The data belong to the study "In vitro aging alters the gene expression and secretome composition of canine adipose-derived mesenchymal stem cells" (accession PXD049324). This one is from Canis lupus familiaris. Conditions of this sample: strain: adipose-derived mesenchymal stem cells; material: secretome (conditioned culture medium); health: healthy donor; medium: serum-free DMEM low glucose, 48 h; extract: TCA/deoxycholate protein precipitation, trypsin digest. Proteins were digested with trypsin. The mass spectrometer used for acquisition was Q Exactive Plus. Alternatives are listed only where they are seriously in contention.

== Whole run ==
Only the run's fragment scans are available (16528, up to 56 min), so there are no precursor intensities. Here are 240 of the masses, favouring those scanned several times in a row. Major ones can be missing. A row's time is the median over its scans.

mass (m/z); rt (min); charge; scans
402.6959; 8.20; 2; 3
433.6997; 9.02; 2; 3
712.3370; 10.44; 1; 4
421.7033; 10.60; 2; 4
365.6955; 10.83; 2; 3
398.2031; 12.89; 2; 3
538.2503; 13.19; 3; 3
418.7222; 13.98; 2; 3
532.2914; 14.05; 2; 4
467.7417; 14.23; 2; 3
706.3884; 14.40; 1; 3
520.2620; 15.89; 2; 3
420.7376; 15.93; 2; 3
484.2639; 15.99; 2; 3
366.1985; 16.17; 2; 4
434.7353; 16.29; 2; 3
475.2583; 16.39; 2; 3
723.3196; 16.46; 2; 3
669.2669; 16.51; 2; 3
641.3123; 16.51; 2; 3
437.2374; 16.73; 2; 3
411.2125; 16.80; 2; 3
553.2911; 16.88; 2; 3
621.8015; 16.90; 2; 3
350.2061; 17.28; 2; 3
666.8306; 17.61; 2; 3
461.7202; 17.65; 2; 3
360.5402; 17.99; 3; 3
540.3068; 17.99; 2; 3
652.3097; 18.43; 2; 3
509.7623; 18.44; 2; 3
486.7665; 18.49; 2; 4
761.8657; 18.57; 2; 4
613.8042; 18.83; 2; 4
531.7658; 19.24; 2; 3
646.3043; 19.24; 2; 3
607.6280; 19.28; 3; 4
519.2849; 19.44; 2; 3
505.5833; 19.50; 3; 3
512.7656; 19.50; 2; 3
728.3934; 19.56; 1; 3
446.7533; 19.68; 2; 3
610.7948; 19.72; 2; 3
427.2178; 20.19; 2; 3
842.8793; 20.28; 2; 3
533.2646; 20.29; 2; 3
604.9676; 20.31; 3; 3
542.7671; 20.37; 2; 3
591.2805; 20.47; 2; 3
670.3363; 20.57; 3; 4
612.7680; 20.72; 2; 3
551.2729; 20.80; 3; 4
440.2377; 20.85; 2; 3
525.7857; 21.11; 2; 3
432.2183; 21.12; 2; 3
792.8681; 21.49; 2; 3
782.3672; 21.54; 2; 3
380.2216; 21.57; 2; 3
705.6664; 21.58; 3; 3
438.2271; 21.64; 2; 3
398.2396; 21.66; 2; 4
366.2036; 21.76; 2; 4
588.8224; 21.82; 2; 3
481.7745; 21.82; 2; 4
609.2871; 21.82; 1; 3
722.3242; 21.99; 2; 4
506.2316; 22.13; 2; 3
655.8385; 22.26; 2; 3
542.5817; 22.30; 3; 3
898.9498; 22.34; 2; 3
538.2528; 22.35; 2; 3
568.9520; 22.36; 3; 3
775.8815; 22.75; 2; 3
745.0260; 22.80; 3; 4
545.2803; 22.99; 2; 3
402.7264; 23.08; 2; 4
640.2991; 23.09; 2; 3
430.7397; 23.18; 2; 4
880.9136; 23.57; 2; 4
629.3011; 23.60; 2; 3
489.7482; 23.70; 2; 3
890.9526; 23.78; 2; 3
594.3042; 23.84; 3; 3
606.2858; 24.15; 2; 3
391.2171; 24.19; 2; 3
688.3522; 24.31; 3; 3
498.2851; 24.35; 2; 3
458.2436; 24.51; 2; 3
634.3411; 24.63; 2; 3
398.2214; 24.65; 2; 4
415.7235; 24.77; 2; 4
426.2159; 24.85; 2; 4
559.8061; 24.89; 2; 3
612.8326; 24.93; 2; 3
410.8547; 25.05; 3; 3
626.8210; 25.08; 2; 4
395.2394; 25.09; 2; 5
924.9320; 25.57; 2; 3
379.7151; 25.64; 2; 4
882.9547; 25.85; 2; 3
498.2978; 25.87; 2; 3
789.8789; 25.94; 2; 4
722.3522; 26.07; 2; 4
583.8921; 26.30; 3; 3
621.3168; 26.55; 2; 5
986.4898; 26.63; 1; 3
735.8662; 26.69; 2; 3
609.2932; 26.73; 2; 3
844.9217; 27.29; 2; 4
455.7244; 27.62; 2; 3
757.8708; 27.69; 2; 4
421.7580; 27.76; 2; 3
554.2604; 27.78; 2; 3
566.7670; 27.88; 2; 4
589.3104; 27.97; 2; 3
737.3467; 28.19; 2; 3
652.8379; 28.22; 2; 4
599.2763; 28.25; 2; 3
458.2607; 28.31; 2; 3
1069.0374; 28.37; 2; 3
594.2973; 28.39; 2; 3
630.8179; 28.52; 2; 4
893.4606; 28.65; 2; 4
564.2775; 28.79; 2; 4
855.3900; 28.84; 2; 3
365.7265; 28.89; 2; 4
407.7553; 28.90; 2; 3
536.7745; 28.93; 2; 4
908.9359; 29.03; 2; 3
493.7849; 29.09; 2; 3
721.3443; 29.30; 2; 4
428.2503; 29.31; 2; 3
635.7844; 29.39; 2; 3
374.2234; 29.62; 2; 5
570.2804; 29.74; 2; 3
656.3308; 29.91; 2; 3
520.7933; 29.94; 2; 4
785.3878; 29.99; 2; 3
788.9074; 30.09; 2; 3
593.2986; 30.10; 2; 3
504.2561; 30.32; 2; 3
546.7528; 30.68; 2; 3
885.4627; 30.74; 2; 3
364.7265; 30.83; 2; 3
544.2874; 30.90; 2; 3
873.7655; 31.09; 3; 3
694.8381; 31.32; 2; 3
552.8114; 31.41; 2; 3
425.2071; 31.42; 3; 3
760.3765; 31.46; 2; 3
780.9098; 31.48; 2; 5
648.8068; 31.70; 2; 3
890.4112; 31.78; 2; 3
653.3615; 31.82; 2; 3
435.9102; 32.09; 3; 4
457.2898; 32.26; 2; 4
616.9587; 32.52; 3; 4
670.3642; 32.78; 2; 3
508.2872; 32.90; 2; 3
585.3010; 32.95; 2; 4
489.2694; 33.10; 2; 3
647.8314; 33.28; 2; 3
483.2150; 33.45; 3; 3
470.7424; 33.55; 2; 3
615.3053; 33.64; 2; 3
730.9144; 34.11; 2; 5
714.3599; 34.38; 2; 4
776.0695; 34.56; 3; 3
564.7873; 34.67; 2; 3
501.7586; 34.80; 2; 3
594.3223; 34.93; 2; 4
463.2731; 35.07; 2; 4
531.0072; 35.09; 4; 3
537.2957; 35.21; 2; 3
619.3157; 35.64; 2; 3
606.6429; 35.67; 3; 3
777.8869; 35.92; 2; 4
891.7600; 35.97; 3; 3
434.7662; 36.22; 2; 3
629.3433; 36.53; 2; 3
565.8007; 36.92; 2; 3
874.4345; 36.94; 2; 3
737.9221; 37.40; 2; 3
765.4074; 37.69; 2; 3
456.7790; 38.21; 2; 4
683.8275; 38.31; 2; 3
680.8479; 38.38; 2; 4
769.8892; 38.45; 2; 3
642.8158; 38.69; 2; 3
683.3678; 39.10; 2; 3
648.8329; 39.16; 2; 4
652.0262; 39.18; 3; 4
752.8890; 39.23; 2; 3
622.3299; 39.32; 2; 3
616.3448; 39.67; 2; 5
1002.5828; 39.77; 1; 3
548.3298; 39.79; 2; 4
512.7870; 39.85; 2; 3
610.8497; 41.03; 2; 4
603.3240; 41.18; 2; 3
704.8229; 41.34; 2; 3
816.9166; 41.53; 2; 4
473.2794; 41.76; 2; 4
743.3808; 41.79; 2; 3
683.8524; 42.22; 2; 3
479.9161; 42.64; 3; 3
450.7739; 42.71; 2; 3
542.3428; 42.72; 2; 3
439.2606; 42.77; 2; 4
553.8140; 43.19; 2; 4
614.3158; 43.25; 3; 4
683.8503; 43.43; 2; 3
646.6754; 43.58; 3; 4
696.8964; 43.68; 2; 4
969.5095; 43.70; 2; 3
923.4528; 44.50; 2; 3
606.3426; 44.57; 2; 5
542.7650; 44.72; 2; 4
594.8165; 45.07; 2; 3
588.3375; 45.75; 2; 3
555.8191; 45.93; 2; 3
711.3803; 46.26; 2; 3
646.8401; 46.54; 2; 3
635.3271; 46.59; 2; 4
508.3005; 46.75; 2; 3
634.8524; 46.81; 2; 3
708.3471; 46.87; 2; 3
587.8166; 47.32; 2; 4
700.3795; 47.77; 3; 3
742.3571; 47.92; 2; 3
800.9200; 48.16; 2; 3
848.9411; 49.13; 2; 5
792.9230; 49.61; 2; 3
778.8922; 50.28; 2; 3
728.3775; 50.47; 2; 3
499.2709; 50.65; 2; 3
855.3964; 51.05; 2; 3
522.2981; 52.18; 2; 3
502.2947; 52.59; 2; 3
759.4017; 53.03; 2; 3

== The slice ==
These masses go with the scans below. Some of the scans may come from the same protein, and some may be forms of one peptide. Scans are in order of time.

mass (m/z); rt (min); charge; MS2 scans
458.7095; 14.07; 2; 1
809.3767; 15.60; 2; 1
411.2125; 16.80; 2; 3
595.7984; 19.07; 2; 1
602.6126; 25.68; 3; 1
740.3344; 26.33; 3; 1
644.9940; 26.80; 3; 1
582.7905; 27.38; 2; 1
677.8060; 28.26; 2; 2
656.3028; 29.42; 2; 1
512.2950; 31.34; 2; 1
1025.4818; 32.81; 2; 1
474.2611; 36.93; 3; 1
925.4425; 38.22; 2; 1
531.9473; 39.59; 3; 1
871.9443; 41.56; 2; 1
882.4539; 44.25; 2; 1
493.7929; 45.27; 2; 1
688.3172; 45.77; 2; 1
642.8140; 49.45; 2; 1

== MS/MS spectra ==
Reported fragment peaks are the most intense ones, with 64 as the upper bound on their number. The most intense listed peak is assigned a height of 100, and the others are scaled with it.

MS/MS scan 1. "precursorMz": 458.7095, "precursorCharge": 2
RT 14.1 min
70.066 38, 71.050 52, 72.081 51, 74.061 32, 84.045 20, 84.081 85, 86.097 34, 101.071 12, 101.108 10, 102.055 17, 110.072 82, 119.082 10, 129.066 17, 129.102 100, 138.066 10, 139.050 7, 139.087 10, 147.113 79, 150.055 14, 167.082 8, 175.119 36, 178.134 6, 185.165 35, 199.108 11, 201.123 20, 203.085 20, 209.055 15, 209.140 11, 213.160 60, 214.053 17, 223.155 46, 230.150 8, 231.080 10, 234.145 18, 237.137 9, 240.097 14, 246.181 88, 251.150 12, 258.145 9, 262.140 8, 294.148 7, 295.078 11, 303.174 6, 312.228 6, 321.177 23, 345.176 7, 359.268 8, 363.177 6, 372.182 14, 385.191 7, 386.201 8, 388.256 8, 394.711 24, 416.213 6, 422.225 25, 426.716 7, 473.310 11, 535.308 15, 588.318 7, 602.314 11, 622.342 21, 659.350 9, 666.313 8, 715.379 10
Marked peaks:
y(1)-H2O 129.10
imm K-NH3 84.08
y(1) 147.11
imm L/I 86.10
imm T 74.06
y(4) 422.23
y(3) 321.18
y(6) 622.34
y(2) 234.15
y(5) 535.31
b(2) 295.08
imm K 101.11
b(2)-CH4SO 231.08
y(7) 2+ 385.19
Possible sequences:
#1 M(+15.99)M(+15.99)SLTSSK (confidence 0.99)
From: Serine protease HTRA1 (HTRA1, A0A8C0RQ32)

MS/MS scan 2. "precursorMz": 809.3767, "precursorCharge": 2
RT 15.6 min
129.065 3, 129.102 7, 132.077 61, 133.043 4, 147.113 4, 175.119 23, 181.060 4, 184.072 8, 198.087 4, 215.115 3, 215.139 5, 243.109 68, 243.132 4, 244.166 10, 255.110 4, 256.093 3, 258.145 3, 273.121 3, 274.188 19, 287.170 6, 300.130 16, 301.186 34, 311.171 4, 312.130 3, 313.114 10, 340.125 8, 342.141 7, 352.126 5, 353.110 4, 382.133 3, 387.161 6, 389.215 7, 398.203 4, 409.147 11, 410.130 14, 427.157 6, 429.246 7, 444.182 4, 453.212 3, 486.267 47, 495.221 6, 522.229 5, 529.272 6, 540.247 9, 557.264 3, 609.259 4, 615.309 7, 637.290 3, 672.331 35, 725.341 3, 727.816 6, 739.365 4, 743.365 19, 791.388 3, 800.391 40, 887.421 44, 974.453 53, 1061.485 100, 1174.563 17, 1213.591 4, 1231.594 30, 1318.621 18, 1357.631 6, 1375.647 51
Marked peaks:
y(12) 1061.49
b(2) 243.11
y(11) 974.45
y(16) 1375.65
y(5) 486.27
y(10) 887.42
y(9) 800.39
y(7) 672.33
y(3) 301.19
y(14) 1231.59
y(8) 743.37
y(15) 1318.62
y(13) 1174.56
b(3) 300.13
y(2) 244.17
b(6)-NH3 540.25
y(4) 429.25
y(1)-H2O 129.10
y(6) 615.31
b(5)-NH3 427.16
a(6) 529.27
y(16)-H2O 1357.63
b(4) 387.16
y(14)-H2O 1213.59
y(1) 147.11
int(QGS-H2O) 255.11
b(5) 444.18
a(2) 215.12
b(6) 557.26
int(SGL) 258.15
int(QGS) 273.12
int(GA) 129.07
Possible sequences:
#1 NQGSGLSSSGAGEGQGPK (confidence 0.99)
From: Bifunctional glutamate/proline--tRNA ligase (EPRS1, A0A8P0SFT2)

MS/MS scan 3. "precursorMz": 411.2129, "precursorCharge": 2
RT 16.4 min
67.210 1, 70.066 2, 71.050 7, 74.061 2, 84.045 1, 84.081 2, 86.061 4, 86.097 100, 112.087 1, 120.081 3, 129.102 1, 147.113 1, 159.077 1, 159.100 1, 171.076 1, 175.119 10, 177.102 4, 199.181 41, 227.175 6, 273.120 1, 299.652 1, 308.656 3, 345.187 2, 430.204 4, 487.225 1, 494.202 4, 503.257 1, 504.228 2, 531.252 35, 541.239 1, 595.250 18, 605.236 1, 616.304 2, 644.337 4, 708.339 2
Marked peaks:
imm L/I 86.10
a(2) 199.18
y(5)-CH4SO 531.25
y(5) 595.25
y(1) 175.12
b(2) 227.18
y(4)-CH4SO 430.20
y(4) 494.20
y(6)-CH4SO 644.34
y(6) 708.34
imm T 74.06
imm R-NH3 112.09
int(TG) 159.08
y(2)-NH3 273.12
Possible sequences:
#1 LITGM(+15.99)DR (confidence 0.99)
From: peptidylprolyl isomerase (FKBP10, A0A8C0YU11)

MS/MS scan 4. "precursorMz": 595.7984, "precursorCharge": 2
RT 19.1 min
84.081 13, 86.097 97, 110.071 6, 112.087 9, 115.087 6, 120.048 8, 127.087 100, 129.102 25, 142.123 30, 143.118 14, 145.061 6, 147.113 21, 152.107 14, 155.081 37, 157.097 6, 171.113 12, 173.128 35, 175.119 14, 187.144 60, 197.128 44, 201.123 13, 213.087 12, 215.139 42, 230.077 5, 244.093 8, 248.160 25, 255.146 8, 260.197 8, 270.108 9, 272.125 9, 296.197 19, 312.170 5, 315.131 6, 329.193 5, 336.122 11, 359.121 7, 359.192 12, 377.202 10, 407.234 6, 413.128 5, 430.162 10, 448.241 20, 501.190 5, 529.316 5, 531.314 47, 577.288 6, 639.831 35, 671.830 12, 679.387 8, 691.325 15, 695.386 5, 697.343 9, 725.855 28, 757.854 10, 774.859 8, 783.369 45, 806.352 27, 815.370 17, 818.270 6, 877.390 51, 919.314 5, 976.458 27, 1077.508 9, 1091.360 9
Marked peaks:
imm L/I 86.10
a(2) 187.14
y(8) 877.39
b(2)-H2O 197.13
b(2) 215.14
int(TV-CO) 173.13
y(7) 806.35
y(9) 976.46
y(1)-H2O 129.10
y(2) 248.16
y(1) 147.11
y(4) 448.24
b(3)-H2O 296.20
y(6) 691.33
int(VA-CO) 143.12
imm K-NH3 84.08
int(TV) 201.12
y(3)-H2O 359.19
int(VA) 171.11
y(3) 377.20
y(10) 1077.51
int(NE) 244.09
int(DNE) 359.12
y(5) 577.29
int(NEA) 315.13
int(DN) 230.08
Possible sequences:
#1 LTVADNEAETK (confidence 0.99)
From: Bifunctional glutamate/proline--tRNA ligase (EPRS1, A0A8P0SFT2)

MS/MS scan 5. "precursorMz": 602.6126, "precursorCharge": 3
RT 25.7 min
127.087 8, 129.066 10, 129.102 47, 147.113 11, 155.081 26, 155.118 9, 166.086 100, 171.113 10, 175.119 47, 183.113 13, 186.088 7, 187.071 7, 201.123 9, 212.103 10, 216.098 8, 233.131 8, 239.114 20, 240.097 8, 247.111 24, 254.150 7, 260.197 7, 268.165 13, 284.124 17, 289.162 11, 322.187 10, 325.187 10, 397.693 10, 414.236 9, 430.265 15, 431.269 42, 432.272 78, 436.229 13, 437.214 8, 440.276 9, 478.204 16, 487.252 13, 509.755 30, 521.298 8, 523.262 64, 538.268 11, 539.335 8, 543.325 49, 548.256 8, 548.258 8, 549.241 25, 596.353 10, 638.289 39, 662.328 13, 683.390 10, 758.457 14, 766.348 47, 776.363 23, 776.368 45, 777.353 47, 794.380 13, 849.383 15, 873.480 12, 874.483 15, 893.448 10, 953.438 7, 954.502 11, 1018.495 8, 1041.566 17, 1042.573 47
Marked peaks:
y(4) 523.26
b(7)-NH3 777.35
y(6) 766.35
y(1) 175.12
b(7)-H2O 776.37
y(5) 638.29
b(5)-NH3 549.24
b(2)-H2O 239.11
b(4)-NH3 478.20
y(7)-CH4SO 849.38
b(7) 794.38
b(6)-NH3 662.33
y(3) 436.23
y(2) 289.16
b(7) 2+ 397.69
int(HAL) 322.19
b(8) 893.45
b(5)-H2O 548.26
b(2)-NH3 240.10
int(HALD) 437.21
Possible sequences:
#1 QQTHALDVM(+15.99)QDSFNR (confidence 0.99)
From: Clusterin (CLU, P25473)
Probably mixed in: VM(+15.99)LGETNPADSKPGTIR, 3+, precursor 601.31. Ions: b(2) 247.11, y(5) 543.33, y(7) 758.46, y(8) 873.48, y(10) 1041.57

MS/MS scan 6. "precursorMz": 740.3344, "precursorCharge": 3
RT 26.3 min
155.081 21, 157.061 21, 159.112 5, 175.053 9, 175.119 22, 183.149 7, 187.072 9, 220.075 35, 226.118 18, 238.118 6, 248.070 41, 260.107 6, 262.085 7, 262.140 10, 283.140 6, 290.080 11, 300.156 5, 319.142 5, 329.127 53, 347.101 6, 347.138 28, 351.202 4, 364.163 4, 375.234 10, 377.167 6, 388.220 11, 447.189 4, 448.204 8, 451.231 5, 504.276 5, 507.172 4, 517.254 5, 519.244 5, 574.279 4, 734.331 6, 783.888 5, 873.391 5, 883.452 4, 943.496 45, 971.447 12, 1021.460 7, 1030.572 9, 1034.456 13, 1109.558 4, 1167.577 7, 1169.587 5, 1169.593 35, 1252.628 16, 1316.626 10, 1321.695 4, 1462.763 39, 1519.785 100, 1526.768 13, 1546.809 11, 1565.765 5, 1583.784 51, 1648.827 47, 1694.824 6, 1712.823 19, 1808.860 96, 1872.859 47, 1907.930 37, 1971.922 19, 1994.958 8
Marked peaks:
y(14)-CH4SO 1519.79
y(16)-CH4SO 1808.86
b(3)-H2O 329.13
y(14) 1583.78
y(15)-CH4SO 1648.83
y(16) 1872.86
y(8) 943.50
b(2) 248.07
y(13)-CH4SO 1462.76
y(17)-CH4SO 1907.93
a(2) 220.08
y(10) 1169.59
b(3) 347.14
y(1) 175.12
int(GP) 155.08
y(17) 1971.92
y(15) 1712.82
y(11)-CH4SO 1252.63
y(13) 1526.77
int(C(+57.02)E) 290.08
y(3) 375.23
y(11) 1316.63
int(EG) 187.07
y(18)-CH4SO 1994.96
y(18)-NH3 2+ 1021.46
int(C(+57.02)E-CO) 262.09
int(C(+57.02)EG) 347.10
y(15)-H2O 1694.82
precursor-H2O 3+ 734.33
int(VC(+57.02)) 260.11
y(4) 504.28
y(14)-H2O 1565.77
y(14)-NH3 2+ 783.89
a(3) 319.14
b(4) 507.17
Possible sequences:
#1 C(+57.02)SVC(+57.02)EGPIM(+15.99)PEPGREETVR (confidence 0.99)
From: Zyxin (ZYX, A0A8C0Q872)
Probably mixed in: LGEM(+15.99)WNNTAADDK, 2+, precursor 740.82. Ions: y(2) 262.14, b(3) 300.16, y(3) 377.17, b(4) 447.19, y(4) 448.20, y(5) 519.24, y(9) 1034.46

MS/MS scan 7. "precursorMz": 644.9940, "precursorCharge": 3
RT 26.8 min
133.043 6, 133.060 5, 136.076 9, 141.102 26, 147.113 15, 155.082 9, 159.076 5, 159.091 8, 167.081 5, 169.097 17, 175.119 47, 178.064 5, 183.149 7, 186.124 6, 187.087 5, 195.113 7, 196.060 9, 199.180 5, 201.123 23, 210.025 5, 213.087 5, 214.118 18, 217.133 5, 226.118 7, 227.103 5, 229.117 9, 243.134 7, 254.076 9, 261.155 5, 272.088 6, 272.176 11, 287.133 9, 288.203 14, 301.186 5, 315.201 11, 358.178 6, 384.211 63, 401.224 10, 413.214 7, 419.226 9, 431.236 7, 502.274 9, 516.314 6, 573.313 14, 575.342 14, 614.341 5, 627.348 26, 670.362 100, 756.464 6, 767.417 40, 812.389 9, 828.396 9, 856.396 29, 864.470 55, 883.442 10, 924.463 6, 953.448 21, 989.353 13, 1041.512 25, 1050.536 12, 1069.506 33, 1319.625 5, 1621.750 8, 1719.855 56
Marked peaks:
y(7) 670.36
y(8) 2+ 384.21
y(17) 1719.86
y(9) 864.47
y(1) 175.12
y(8) 767.42
b(10) 1069.51
int(PA-CO) 141.10
a(10) 1041.51
b(2) 214.12
int(PA) 169.10
y(6) 573.31
y(11) 1050.54
b(8) 883.44
int(PG) 155.08
y(5) 502.27
y(4) 431.24
int(PP) 195.11
a(2) 186.12
int(EP) 227.10
y(14) 1319.63
b(5) 614.34
Possible sequences:
#1 VNPFRPGDGEPPPAAGAQR (confidence 0.99)
From: Zyxin (ZYX, A0A8C0Q872)

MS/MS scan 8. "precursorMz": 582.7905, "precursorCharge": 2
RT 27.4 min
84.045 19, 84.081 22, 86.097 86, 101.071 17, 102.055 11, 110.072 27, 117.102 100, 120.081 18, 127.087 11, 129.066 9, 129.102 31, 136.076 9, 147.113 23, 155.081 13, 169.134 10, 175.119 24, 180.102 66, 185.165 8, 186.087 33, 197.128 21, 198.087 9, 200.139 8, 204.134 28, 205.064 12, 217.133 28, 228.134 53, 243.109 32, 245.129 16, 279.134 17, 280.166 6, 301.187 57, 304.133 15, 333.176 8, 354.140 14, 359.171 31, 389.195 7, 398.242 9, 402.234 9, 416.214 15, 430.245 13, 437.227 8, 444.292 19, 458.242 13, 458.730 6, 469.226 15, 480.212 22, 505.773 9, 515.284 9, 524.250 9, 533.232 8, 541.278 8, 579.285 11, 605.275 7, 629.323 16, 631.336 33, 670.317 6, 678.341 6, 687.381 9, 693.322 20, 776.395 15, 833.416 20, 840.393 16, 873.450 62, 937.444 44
Marked peaks:
y(8)-CH4SO 873.45
b(2) 228.13
y(8) 937.44
int(PFN) 359.17
y(1)-H2O 129.10
y(2) 204.13
y(1) 147.11
imm K-NH3 84.08
y(4) 480.21
y(6) 693.32
imm E-H2O 84.05
imm F 120.08
imm Q 101.07
y(6)-CH4SO 629.32
y(7) 840.39
y(4)-CH4SO 416.21
y(7)-CH4SO 776.40
y(8) 2+ 469.23
int(PFNV) 458.24
imm E 102.06
y(5) 579.29
y(5)-CH4SO 515.28
y(9)-H2O 2+ 524.25
y(8)-CH4SO 2+ 437.23
a(2) 200.14
y(3) 333.18
int(PFNVM(+15.99)) 605.28
Possible sequences:
#1 VQPFNVM(+15.99)EGK (confidence 0.99)
From: Lysosome-associated membrane glycoprotein 2 (LAMP2, A0A8C0SUH7)

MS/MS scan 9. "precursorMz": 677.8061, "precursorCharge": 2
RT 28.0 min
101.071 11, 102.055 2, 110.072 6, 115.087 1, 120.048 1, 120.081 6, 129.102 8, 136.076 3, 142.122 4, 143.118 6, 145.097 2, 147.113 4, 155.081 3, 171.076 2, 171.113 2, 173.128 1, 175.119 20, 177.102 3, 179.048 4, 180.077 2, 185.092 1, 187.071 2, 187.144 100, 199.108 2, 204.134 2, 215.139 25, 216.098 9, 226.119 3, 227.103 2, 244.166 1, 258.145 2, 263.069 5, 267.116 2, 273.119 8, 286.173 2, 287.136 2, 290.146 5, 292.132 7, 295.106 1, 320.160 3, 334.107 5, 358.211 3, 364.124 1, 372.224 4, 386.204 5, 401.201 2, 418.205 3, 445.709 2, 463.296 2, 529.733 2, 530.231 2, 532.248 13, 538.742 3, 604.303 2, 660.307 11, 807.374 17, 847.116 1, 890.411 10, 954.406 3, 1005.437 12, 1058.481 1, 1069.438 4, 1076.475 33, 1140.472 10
Marked peaks:
a(2) 187.14
y(9)-CH4SO 1076.48
b(2) 215.14
y(1) 175.12
y(6) 807.37
y(4) 532.25
y(8)-CH4SO 1005.44
imm Q 101.07
y(5) 660.31
y(7)-CH4SO 890.41
y(9) 1140.47
y(2)-NH3 273.12
imm F 120.08
int(ADM(+15.99)) 334.11
y(2) 290.15
int(DM(+15.99)) 263.07
y(8) 1069.44
y(3) 418.21
y(7) 954.41
b(5)-H2O 530.23
b(3) 286.17
b(4) 401.20
int(AD) 187.07
Possible sequences:
#1 TIADM(+15.99)FQNQDR (confidence 0.99)
From: peptidylprolyl isomerase (FKBP10, A0A8C0YU11)

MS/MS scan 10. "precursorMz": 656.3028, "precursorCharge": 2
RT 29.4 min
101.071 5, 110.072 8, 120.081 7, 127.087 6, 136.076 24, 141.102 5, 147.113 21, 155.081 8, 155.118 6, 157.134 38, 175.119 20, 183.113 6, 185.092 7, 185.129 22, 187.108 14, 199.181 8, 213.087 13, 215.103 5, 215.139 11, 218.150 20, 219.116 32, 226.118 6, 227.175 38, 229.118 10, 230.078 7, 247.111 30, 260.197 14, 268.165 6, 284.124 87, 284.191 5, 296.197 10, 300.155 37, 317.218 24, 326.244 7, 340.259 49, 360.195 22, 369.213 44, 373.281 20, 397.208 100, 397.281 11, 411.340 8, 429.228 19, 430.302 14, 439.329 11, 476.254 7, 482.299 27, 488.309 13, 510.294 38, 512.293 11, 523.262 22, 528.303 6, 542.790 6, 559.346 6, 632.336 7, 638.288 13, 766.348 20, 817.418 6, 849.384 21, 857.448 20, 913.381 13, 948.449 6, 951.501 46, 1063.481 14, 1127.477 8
Compared with scan 5, the neutral mass is about 494.22 Da lighter. Shared peaks include that scan's y(1), y(4), y(5) and y(6). Moved by the same mass: scan 5's b(7) to 300.16 (b(3) here).
Marked peaks:
a(2) 157.13
b(3) 300.16
b(2) 185.13
y(4) 523.26
y(7)-CH4SO 849.38
y(1) 175.12
y(6) 766.35
y(9)-CH4SO 1063.48
y(7) 913.38
y(5) 638.29
y(9) 1127.48
imm F 120.08
y(8)-CH4SO 948.45
imm Q 101.07
Possible sequences:
#1 ALDVM(+15.99)QDSFNR (confidence 0.99)
From: Clusterin (CLU, P25473)

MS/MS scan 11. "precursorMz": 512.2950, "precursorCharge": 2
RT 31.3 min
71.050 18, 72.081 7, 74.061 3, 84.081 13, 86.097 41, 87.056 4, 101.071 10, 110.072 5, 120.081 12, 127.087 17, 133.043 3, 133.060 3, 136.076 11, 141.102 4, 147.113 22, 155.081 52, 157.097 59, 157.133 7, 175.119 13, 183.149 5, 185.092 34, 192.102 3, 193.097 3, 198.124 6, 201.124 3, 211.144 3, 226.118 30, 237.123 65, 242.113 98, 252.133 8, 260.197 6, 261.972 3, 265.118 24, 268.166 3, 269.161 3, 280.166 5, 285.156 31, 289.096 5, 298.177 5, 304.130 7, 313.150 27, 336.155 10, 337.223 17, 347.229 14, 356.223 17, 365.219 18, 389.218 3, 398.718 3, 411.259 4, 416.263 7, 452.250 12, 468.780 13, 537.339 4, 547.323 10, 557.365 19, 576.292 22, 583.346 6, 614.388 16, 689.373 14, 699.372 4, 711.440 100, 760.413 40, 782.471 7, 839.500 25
Marked peaks:
y(7) 711.44
b(3) 242.11
a(2) 157.10
int(PG) 155.08
imm L/I 86.10
b(2) 185.09
a(4) 285.16
int(PGA) 226.12
b(4) 313.15
y(9) 839.50
y(1) 147.11
y(5) 557.37
int(PGPL) 365.22
int(PG-CO) 127.09
y(7) 2+ 356.22
y(6) 614.39
y(3) 347.23
y(10) 2+ 468.78
imm K-NH3 84.08
int(PGPLS) 452.25
int(PGP) 252.13
y(8) 782.47
y(2) 260.20
int(PL-CO) 183.15
int(PLS-H2O) 280.17
int(PLS) 298.18
int(PLSL) 411.26
int(GPL) 268.17
int(PL) 211.14
int(LS) 201.12
Possible sequences:
#1 SPGAPGPLSLK (confidence 0.99)
From: Zyxin (ZYX, A0A8C0Q872)

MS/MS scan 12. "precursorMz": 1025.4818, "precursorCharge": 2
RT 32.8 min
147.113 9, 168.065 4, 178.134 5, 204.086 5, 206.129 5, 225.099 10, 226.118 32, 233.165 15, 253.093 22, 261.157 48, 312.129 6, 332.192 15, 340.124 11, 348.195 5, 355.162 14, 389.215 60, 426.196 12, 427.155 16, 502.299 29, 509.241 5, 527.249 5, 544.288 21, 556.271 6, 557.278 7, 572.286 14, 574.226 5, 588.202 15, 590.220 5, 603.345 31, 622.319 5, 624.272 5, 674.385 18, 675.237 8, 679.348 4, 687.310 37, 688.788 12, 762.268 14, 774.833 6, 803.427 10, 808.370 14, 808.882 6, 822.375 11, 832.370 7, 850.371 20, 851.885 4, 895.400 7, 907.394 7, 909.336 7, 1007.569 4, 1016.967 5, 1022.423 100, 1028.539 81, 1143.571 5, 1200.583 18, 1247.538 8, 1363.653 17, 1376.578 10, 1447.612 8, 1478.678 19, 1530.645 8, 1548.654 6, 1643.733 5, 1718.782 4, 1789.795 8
Marked peaks:
b(9) 1022.42
y(10) 1028.54
y(4) 389.22
b(2) 261.16
b(6) 687.31
int(PQ) 226.12
y(6) 603.35
y(5) 502.30
int(HD) 253.09
a(5) 544.29
b(7) 850.37
y(14) 1478.68
y(7) 674.39
y(12) 1200.58
y(13) 1363.65
int(SSHD) 427.16
y(3) 332.19
a(2) 233.17
int(PQE) 355.16
y(15) 2+ 808.37
b(5) 572.29
b(12) 2+ 688.79
int(PQEA) 426.20
int(SHD) 340.12
b(15)-H2O 2+ 822.38
int(SH) 225.10
y(8) 803.43
b(12) 1376.58
y(1) 147.11
b(13) 1447.61
b(11) 1247.54
b(17) 1789.80
b(14)-H2O 1530.65
b(8) 907.39
b(17) 2+ 895.40
b(7)-H2O 832.37
b(14) 2+ 774.83
b(14) 1548.65
int(SSH) 312.13
y(11) 1143.57
precursor-NH3 2+ 1016.97
int(PQEAT) 527.25
b(11) 2+ 624.27
b(3) 348.20
b(15)-H2O 1643.73
y(16) 2+ 851.89
b(16) 1718.78
Possible sequences:
#1 LFSSHDYGDPQEATLGANK (confidence 0.99)
From: peptidylprolyl isomerase (FKBP10, A0A8C0YU11)

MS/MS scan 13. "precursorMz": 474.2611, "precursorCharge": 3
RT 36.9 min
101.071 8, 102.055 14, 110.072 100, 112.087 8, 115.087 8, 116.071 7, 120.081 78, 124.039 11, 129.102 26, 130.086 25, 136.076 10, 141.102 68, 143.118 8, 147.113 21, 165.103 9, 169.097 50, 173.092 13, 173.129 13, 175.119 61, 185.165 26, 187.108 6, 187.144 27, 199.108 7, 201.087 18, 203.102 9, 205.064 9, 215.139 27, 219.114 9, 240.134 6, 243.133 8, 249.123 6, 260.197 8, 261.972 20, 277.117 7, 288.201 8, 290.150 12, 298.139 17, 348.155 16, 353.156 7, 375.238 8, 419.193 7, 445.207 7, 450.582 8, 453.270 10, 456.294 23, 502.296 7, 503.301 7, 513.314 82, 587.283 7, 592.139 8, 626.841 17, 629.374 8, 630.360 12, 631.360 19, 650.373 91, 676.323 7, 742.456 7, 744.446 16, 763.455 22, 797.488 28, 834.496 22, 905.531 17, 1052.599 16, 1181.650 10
Marked peaks:
imm H 110.07
y(6) 650.37
y(5) 513.31
imm F 120.08
a(2) 141.10
y(1) 175.12
b(2) 169.10
y(4) 456.29
y(8) 834.50
y(7) 763.46
int(AE) 201.09
int(PAE) 298.14
y(12) 2+ 626.84
y(9) 905.53
int(AEF) 348.16
y(10) 1052.60
imm E 102.06
int(AE-CO) 173.09
int(FAA) 290.15
y(9) 2+ 453.27
y(11) 1181.65
int(FA) 219.11
y(13) 3+ 450.58
imm R-NH3 112.09
y(2) 288.20
int(PAEF) 445.21
b(6) 587.28
int(AEFA) 419.19
int(EF) 277.12
int(EF-CO) 249.12
b(3) 240.13
Possible sequences:
#1 APAEFAALHGPALR (confidence 0.99)
From: Tubulin--tyrosine ligase-like protein 12 SET-like domain-containing protein (A0A8C0YXI2)

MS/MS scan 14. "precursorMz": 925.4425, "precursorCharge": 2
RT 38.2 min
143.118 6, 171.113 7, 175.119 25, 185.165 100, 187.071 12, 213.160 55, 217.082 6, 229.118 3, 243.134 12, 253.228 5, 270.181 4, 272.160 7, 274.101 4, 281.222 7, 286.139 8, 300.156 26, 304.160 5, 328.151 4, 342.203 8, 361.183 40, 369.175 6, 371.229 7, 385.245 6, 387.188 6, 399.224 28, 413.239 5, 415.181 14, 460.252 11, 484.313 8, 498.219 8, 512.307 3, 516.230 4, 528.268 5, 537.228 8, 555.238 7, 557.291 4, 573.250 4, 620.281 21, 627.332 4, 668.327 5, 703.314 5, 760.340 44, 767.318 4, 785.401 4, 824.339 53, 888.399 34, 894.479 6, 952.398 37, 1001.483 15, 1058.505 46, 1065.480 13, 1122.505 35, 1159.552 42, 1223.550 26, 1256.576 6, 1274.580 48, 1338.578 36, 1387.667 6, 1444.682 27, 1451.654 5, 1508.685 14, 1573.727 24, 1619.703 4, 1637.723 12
Marked peaks:
a(2) 185.17
b(2) 213.16
y(7) 824.34
y(12)-CH4SO 1274.58
y(10)-CH4SO 1058.51
y(7)-CH4SO 760.34
y(11)-CH4SO 1159.55
y(3) 361.18
y(8) 952.40
y(12) 1338.58
y(10) 1122.51
y(8)-CH4SO 888.40
b(4) 399.22
y(14)-CH4SO 1444.68
y(11) 1223.55
int(IEG) 300.16
y(1) 175.12
y(15)-CH4SO 1573.73
y(5) 620.28
y(9)-CH4SO 1001.48
y(14) 1508.69
int(EGLD) 415.18
y(9) 1065.48
y(15) 1637.72
int(EG) 187.07
int(IE) 243.13
y(4) 460.25
int(GLD) 286.14
a(5) 484.31
b(3) 342.20
int(TGL) 272.16
a(4) 371.23
int(GL) 171.11
y(13)-CH4SO 1387.67
int(GLDT) 387.19
int(GL-CO) 143.12
int(DT) 217.08
y(13) 1451.65
y(6)-CH4SO 703.31
int(IEGL) 413.24
y(2) 304.16
b(8) 785.40
y(6) 767.32
y(15)-H2O 1619.70
b(6) 627.33
int(DTG) 274.10
int(LD) 229.12
b(5) 512.31
Possible sequences:
#1 VIEGLDTGLQGM(+15.99)C(+57.02)VGER (confidence 0.99)
From: peptidylprolyl isomerase (FKBP10, A0A8C0YU11)

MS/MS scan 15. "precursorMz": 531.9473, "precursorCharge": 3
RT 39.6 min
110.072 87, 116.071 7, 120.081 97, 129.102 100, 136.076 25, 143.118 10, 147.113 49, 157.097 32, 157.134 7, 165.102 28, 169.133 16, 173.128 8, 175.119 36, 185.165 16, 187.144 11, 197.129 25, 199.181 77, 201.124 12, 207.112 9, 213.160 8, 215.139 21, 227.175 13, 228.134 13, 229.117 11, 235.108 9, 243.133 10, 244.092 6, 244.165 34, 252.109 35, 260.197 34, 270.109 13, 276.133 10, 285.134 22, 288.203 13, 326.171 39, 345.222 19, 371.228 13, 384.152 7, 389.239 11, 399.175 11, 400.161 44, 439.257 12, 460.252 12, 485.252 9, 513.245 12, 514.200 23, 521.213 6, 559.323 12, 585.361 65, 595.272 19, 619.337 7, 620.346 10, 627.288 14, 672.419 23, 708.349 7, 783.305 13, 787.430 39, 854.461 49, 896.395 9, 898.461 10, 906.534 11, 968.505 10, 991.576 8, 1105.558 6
Marked peaks:
y(1)-H2O 129.10
imm F 120.08
imm H 110.07
a(2) 199.18
y(5) 585.36
y(8) 854.46
y(1) 147.11
int(DFH) 400.16
int(PVE) 326.17
y(2) 260.20
int(PGDPVE) 595.27
b(2) 227.18
y(3)-H2O 371.23
int(PGD) 270.11
int(IDFH) 513.25
int(PVEI) 439.26
y(3) 389.24
int(FHN) 399.18
y(9) 968.51
int(NPGD) 384.15
y(10) 1105.56
Possible sequences:
#1 IIDFHNPGDPVEIK (confidence 0.99)
From: peptidylprolyl isomerase (FKBP10, A0A8C0YU11)

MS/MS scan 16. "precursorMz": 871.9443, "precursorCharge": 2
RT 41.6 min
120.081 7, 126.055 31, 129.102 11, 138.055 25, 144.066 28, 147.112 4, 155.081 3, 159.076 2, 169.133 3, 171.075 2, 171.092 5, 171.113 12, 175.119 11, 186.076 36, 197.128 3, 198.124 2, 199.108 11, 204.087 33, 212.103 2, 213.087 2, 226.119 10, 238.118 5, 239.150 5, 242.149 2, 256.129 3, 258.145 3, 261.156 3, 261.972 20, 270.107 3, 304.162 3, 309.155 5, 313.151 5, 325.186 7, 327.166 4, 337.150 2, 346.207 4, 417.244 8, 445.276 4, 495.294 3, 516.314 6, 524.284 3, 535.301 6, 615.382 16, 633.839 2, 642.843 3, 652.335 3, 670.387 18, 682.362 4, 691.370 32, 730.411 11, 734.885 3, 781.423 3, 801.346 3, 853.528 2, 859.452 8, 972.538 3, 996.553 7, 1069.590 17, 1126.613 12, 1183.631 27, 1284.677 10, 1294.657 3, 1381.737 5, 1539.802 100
Marked peaks:
Y0 1539.80
oxonium HexNAc-H2O 186.08
oxonium HexNAc 204.09
y(13) 2+ 691.37
oxonium HexNAc fragment 144.07
y(11) 1183.63
oxonium HexNAc fragment 138.06
y(9) 1069.59
y(5) 615.38
int(PT-CO) 171.11
y(10) 1126.61
y(6) 730.41
y(1) 175.12
int(PT) 199.11
y(12) 1284.68
y(3) 417.24
y(7) 859.45
int(GGPL) 325.19
y(4) 516.31
y(9) 2+ 535.30
b(3)-H2O 238.12
y(13) 1381.74
int(PTGG) 313.15
y(13)-H2O 2+ 682.36
y(12) 2+ 642.84
y(2) 304.16
y(8) 972.54
y(14) 2+ 734.89
b(3) 256.13
int(GP) 155.08
y(12)-H2O 2+ 633.84
int(GGP) 212.10
b(2) 159.08
Possible sequences:
#1 ASPTGGPLEDVVIER + O-linked sugar of composition HexNAc1 (+203.079 Da) (site open) (confidence 0.90)
From: peptidylprolyl isomerase (FKBP10, A0A8C0YU11)

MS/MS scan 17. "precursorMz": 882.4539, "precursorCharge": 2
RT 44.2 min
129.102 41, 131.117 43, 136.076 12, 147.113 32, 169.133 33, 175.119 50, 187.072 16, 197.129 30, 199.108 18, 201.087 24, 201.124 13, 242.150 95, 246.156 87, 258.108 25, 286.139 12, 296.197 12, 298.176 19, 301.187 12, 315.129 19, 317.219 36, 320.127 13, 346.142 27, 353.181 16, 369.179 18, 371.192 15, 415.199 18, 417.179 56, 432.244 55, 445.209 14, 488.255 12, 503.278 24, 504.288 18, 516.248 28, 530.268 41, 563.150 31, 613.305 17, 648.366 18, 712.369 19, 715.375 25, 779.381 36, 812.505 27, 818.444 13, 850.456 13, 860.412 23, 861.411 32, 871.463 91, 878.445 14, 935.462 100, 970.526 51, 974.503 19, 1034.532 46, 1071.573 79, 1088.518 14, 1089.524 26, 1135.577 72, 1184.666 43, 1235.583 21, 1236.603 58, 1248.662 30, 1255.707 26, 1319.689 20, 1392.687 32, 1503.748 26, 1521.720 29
Marked peaks:
y(9) 935.46
y(9)-CH4SO 871.46
y(2) 246.16
y(11)-CH4SO 1071.57
y(11) 1135.58
int(PTM(+15.99)A) 417.18
y(10)-CH4SO 970.53
y(1) 175.12
y(10) 1034.53
y(12)-CH4SO 1184.67
int(PTM(+15.99)AL) 530.27
a(2) 169.13
y(8)-NH3 861.41
y(12) 1248.66
b(2) 197.13
b(5) 516.25
int(PTM(+15.99)) 346.14
y(13)-CH4SO 1255.71
y(7)-CH4SO 715.38
y(13) 1319.69
b(3) 298.18
b(7)-H2O 712.37
y(8) 878.45
b(4) 445.21
precursor-CH4SO 2+ 850.46
int(TM(+15.99)A) 320.13
a(5) 488.26
Possible sequences:
#1 VPTM(+15.99)ALTVGVGTLM(+15.99)DAR (confidence 0.99)
From: Glucosamine-6-phosphate isomerase (GNPDA1, A0A8C0M750)

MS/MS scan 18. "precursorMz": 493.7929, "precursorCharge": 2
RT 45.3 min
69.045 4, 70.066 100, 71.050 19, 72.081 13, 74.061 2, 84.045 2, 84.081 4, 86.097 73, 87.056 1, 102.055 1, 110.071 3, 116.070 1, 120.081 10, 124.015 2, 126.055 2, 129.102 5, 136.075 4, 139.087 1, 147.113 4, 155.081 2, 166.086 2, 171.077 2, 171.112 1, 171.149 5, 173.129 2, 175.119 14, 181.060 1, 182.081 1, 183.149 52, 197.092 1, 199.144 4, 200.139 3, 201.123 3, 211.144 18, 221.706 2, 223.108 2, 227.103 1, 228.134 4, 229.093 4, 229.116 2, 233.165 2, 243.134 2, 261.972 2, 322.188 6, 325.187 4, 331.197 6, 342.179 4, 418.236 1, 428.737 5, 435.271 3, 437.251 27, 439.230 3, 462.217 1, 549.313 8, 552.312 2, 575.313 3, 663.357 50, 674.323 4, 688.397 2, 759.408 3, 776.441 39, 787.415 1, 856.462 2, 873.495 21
Marked peaks:
imm P 70.07
imm L/I 86.10
a(2) 183.15
y(5) 663.36
y(6) 776.44
y(7) 2+ 437.25
y(7) 873.50
b(2) 211.14
y(1) 175.12
imm F 120.08
y(4) 549.31
y(2) 322.19
y(7)-NH3 2+ 428.74
int(NN) 229.09
int(PLN) 325.19
int(LNN) 342.18
int(LN) 228.13
y(6)-NH3 759.41
int(PLNN) 439.23
y(3) 435.27
int(LN-CO) 200.14
b(5) 552.31
y(7)-NH3 856.46
imm N 87.06
Possible sequences:
#1 IPLNNIFR (confidence 0.99)
From: Lysosome-associated membrane glycoprotein 2 (LAMP2, A0A8C0SUH7)

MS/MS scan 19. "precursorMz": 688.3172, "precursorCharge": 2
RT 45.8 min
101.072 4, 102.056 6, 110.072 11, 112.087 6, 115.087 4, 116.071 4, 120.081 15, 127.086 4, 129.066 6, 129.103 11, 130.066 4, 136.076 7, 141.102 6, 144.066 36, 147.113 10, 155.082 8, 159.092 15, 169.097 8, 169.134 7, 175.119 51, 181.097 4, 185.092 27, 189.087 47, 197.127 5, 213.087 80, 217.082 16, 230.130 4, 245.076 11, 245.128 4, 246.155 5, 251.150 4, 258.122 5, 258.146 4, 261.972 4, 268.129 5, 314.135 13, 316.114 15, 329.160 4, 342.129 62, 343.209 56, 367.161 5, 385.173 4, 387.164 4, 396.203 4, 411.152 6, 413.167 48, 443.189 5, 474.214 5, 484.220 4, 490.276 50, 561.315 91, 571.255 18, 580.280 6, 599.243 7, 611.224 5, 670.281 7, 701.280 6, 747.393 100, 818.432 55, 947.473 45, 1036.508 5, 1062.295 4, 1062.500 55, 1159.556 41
Marked peaks:
y(6) 747.39
y(5) 561.32
int(PD) 213.09
int(PDE) 342.13
y(3) 343.21
y(7) 818.43
y(9) 1062.50
y(1) 175.12
y(4) 490.28
int(PDEA) 413.17
a(2) 189.09
y(8) 947.47
y(10) 1159.56
int(PD-CO) 185.09
b(2) 217.08
imm W 159.09
int(DEA) 316.11
imm F 120.08
b(3) 314.14
int(DE) 245.08
int(PA) 169.10
int(PDEAW) 599.24
int(PDEAWA) 670.28
b(4)-H2O 411.15
int(PA-CO) 141.10
y(10) 2+ 580.28
imm E 102.06
imm R-NH3 112.09
int(AW) 258.12
y(2) 246.16
int(AWA) 329.16
int(EAW) 387.16
int(AW-CO) 230.13
int(FP) 245.13
Possible sequences:
#1 DTPDEAWAFPAR (confidence 0.99)
From: Staphylococcal nuclease domain-containing protein (A0A8C0S0J6)

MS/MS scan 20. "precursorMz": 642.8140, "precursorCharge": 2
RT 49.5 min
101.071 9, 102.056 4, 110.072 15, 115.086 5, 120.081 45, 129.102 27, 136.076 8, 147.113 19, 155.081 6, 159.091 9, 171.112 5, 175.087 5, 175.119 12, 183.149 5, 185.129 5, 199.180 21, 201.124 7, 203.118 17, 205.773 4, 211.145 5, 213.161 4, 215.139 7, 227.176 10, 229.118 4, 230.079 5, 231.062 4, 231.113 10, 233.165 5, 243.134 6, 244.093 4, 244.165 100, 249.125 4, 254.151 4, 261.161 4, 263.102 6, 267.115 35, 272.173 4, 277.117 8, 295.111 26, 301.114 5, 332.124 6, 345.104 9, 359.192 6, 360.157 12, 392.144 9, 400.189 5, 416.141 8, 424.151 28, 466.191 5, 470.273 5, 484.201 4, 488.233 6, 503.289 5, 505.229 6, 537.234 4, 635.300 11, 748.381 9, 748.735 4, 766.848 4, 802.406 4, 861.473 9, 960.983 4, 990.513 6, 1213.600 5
Marked peaks:
y(2) 244.17
imm F 120.08
a(2) 267.12
b(3) 424.15
y(1)-H2O 129.10
b(2) 295.11
int(II-CO) 199.18
y(1) 147.11
b(3)-CH4SO 360.16
y(5) 635.30
int(II) 227.18
b(2)-CH4SO 231.11
y(6) 748.38
y(7) 861.47
int(FED) 392.14
int(FE) 277.12
int(EI-CO) 215.14
y(4) 488.23
int(EI) 243.13
y(8) 990.51
y(3) 359.19
int(IFED) 505.23
int(IF-CO) 233.17
int(FEII) 503.29
int(FE-CO) 249.13
imm E 102.06
int(IF) 261.16
b(4) 537.23
Possible sequences:
#1 M(+15.99)FEIIFEDPK (confidence 0.99)
From: Bifunctional glutamate/proline--tRNA ligase (EPRS1, A0A8P0SFT2)

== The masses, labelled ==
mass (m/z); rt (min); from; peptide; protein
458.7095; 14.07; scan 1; M(+15.99)M(+15.99)SLTSSK; HTRA1
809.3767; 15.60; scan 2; NQGSGLSSSGAGEGQGPK; EPRS1
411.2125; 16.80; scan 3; LITGM(+15.99)DR; FKBP10
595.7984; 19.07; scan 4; LTVADNEAETK; EPRS1
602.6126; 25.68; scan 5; QQTHALDVM(+15.99)QDSFNR; CLU
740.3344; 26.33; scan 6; C(+57.02)SVC(+57.02)EGPIM(+15.99)PEPGREETVR; ZYX
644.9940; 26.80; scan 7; VNPFRPGDGEPPPAAGAQR; ZYX
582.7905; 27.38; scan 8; VQPFNVM(+15.99)EGK; LAMP2
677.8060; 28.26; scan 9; TIADM(+15.99)FQNQDR; FKBP10
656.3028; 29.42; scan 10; ALDVM(+15.99)QDSFNR; CLU
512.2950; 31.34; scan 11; SPGAPGPLSLK; ZYX
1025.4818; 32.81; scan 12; LFSSHDYGDPQEATLGANK; FKBP10
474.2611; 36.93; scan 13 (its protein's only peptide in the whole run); APAEFAALHGPALR; Tubulin--tyrosine ligase-like protein 12 SET-like domain-containing protein (A0A8C0YXI2) (rests on one peptide)
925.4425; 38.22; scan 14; VIEGLDTGLQGM(+15.99)C(+57.02)VGER; FKBP10
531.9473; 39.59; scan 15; IIDFHNPGDPVEIK; FKBP10
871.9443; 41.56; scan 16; ASPTGGPLEDVVIER, carrying O-linked sugar of composition HexNAc1 (+203.079 Da) at an undetermined site; FKBP10
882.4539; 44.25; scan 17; VPTM(+15.99)ALTVGVGTLM(+15.99)DAR; GNPDA1
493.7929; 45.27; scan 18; IPLNNIFR; LAMP2
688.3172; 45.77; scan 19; DTPDEAWAFPAR; Staphylococcal nuclease domain-containing protein (A0A8C0S0J6)
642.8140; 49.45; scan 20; M(+15.99)FEIIFEDPK; EPRS1

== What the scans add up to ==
- Scans 2, 4 and 20: 3 peptides of Bifunctional glutamate/proline--tRNA ligase (EPRS1, A0A8P0SFT2). These scans cover residues 989-1006, 1248-1257 and 1387-1397 of its 1509 residues.
- Scans 3, 9, 12, 14, 15 and 16: 6 peptides of peptidylprolyl isomerase (FKBP10, A0A8C0YU11). These scans cover residues 34-48, 98-104, 370-383, 416-451 and 546-556 of its 582 residues.
- Scans 5 and 10: 2 peptides of Clusterin (CLU, P25473). These scans cover residues 168-182 of its 445 residues.
- Scans 6, 7 and 11: 3 peptides of Zyxin (ZYX, A0A8C0Q872). These scans cover residues 36-54, 342-352 and 502-520 of its 570 residues.
- Scans 8 and 18: 2 peptides of Lysosome-associated membrane glycoprotein 2 (LAMP2, A0A8C0SUH7). These scans cover residues 158-165 and 366-375 of its 430 residues.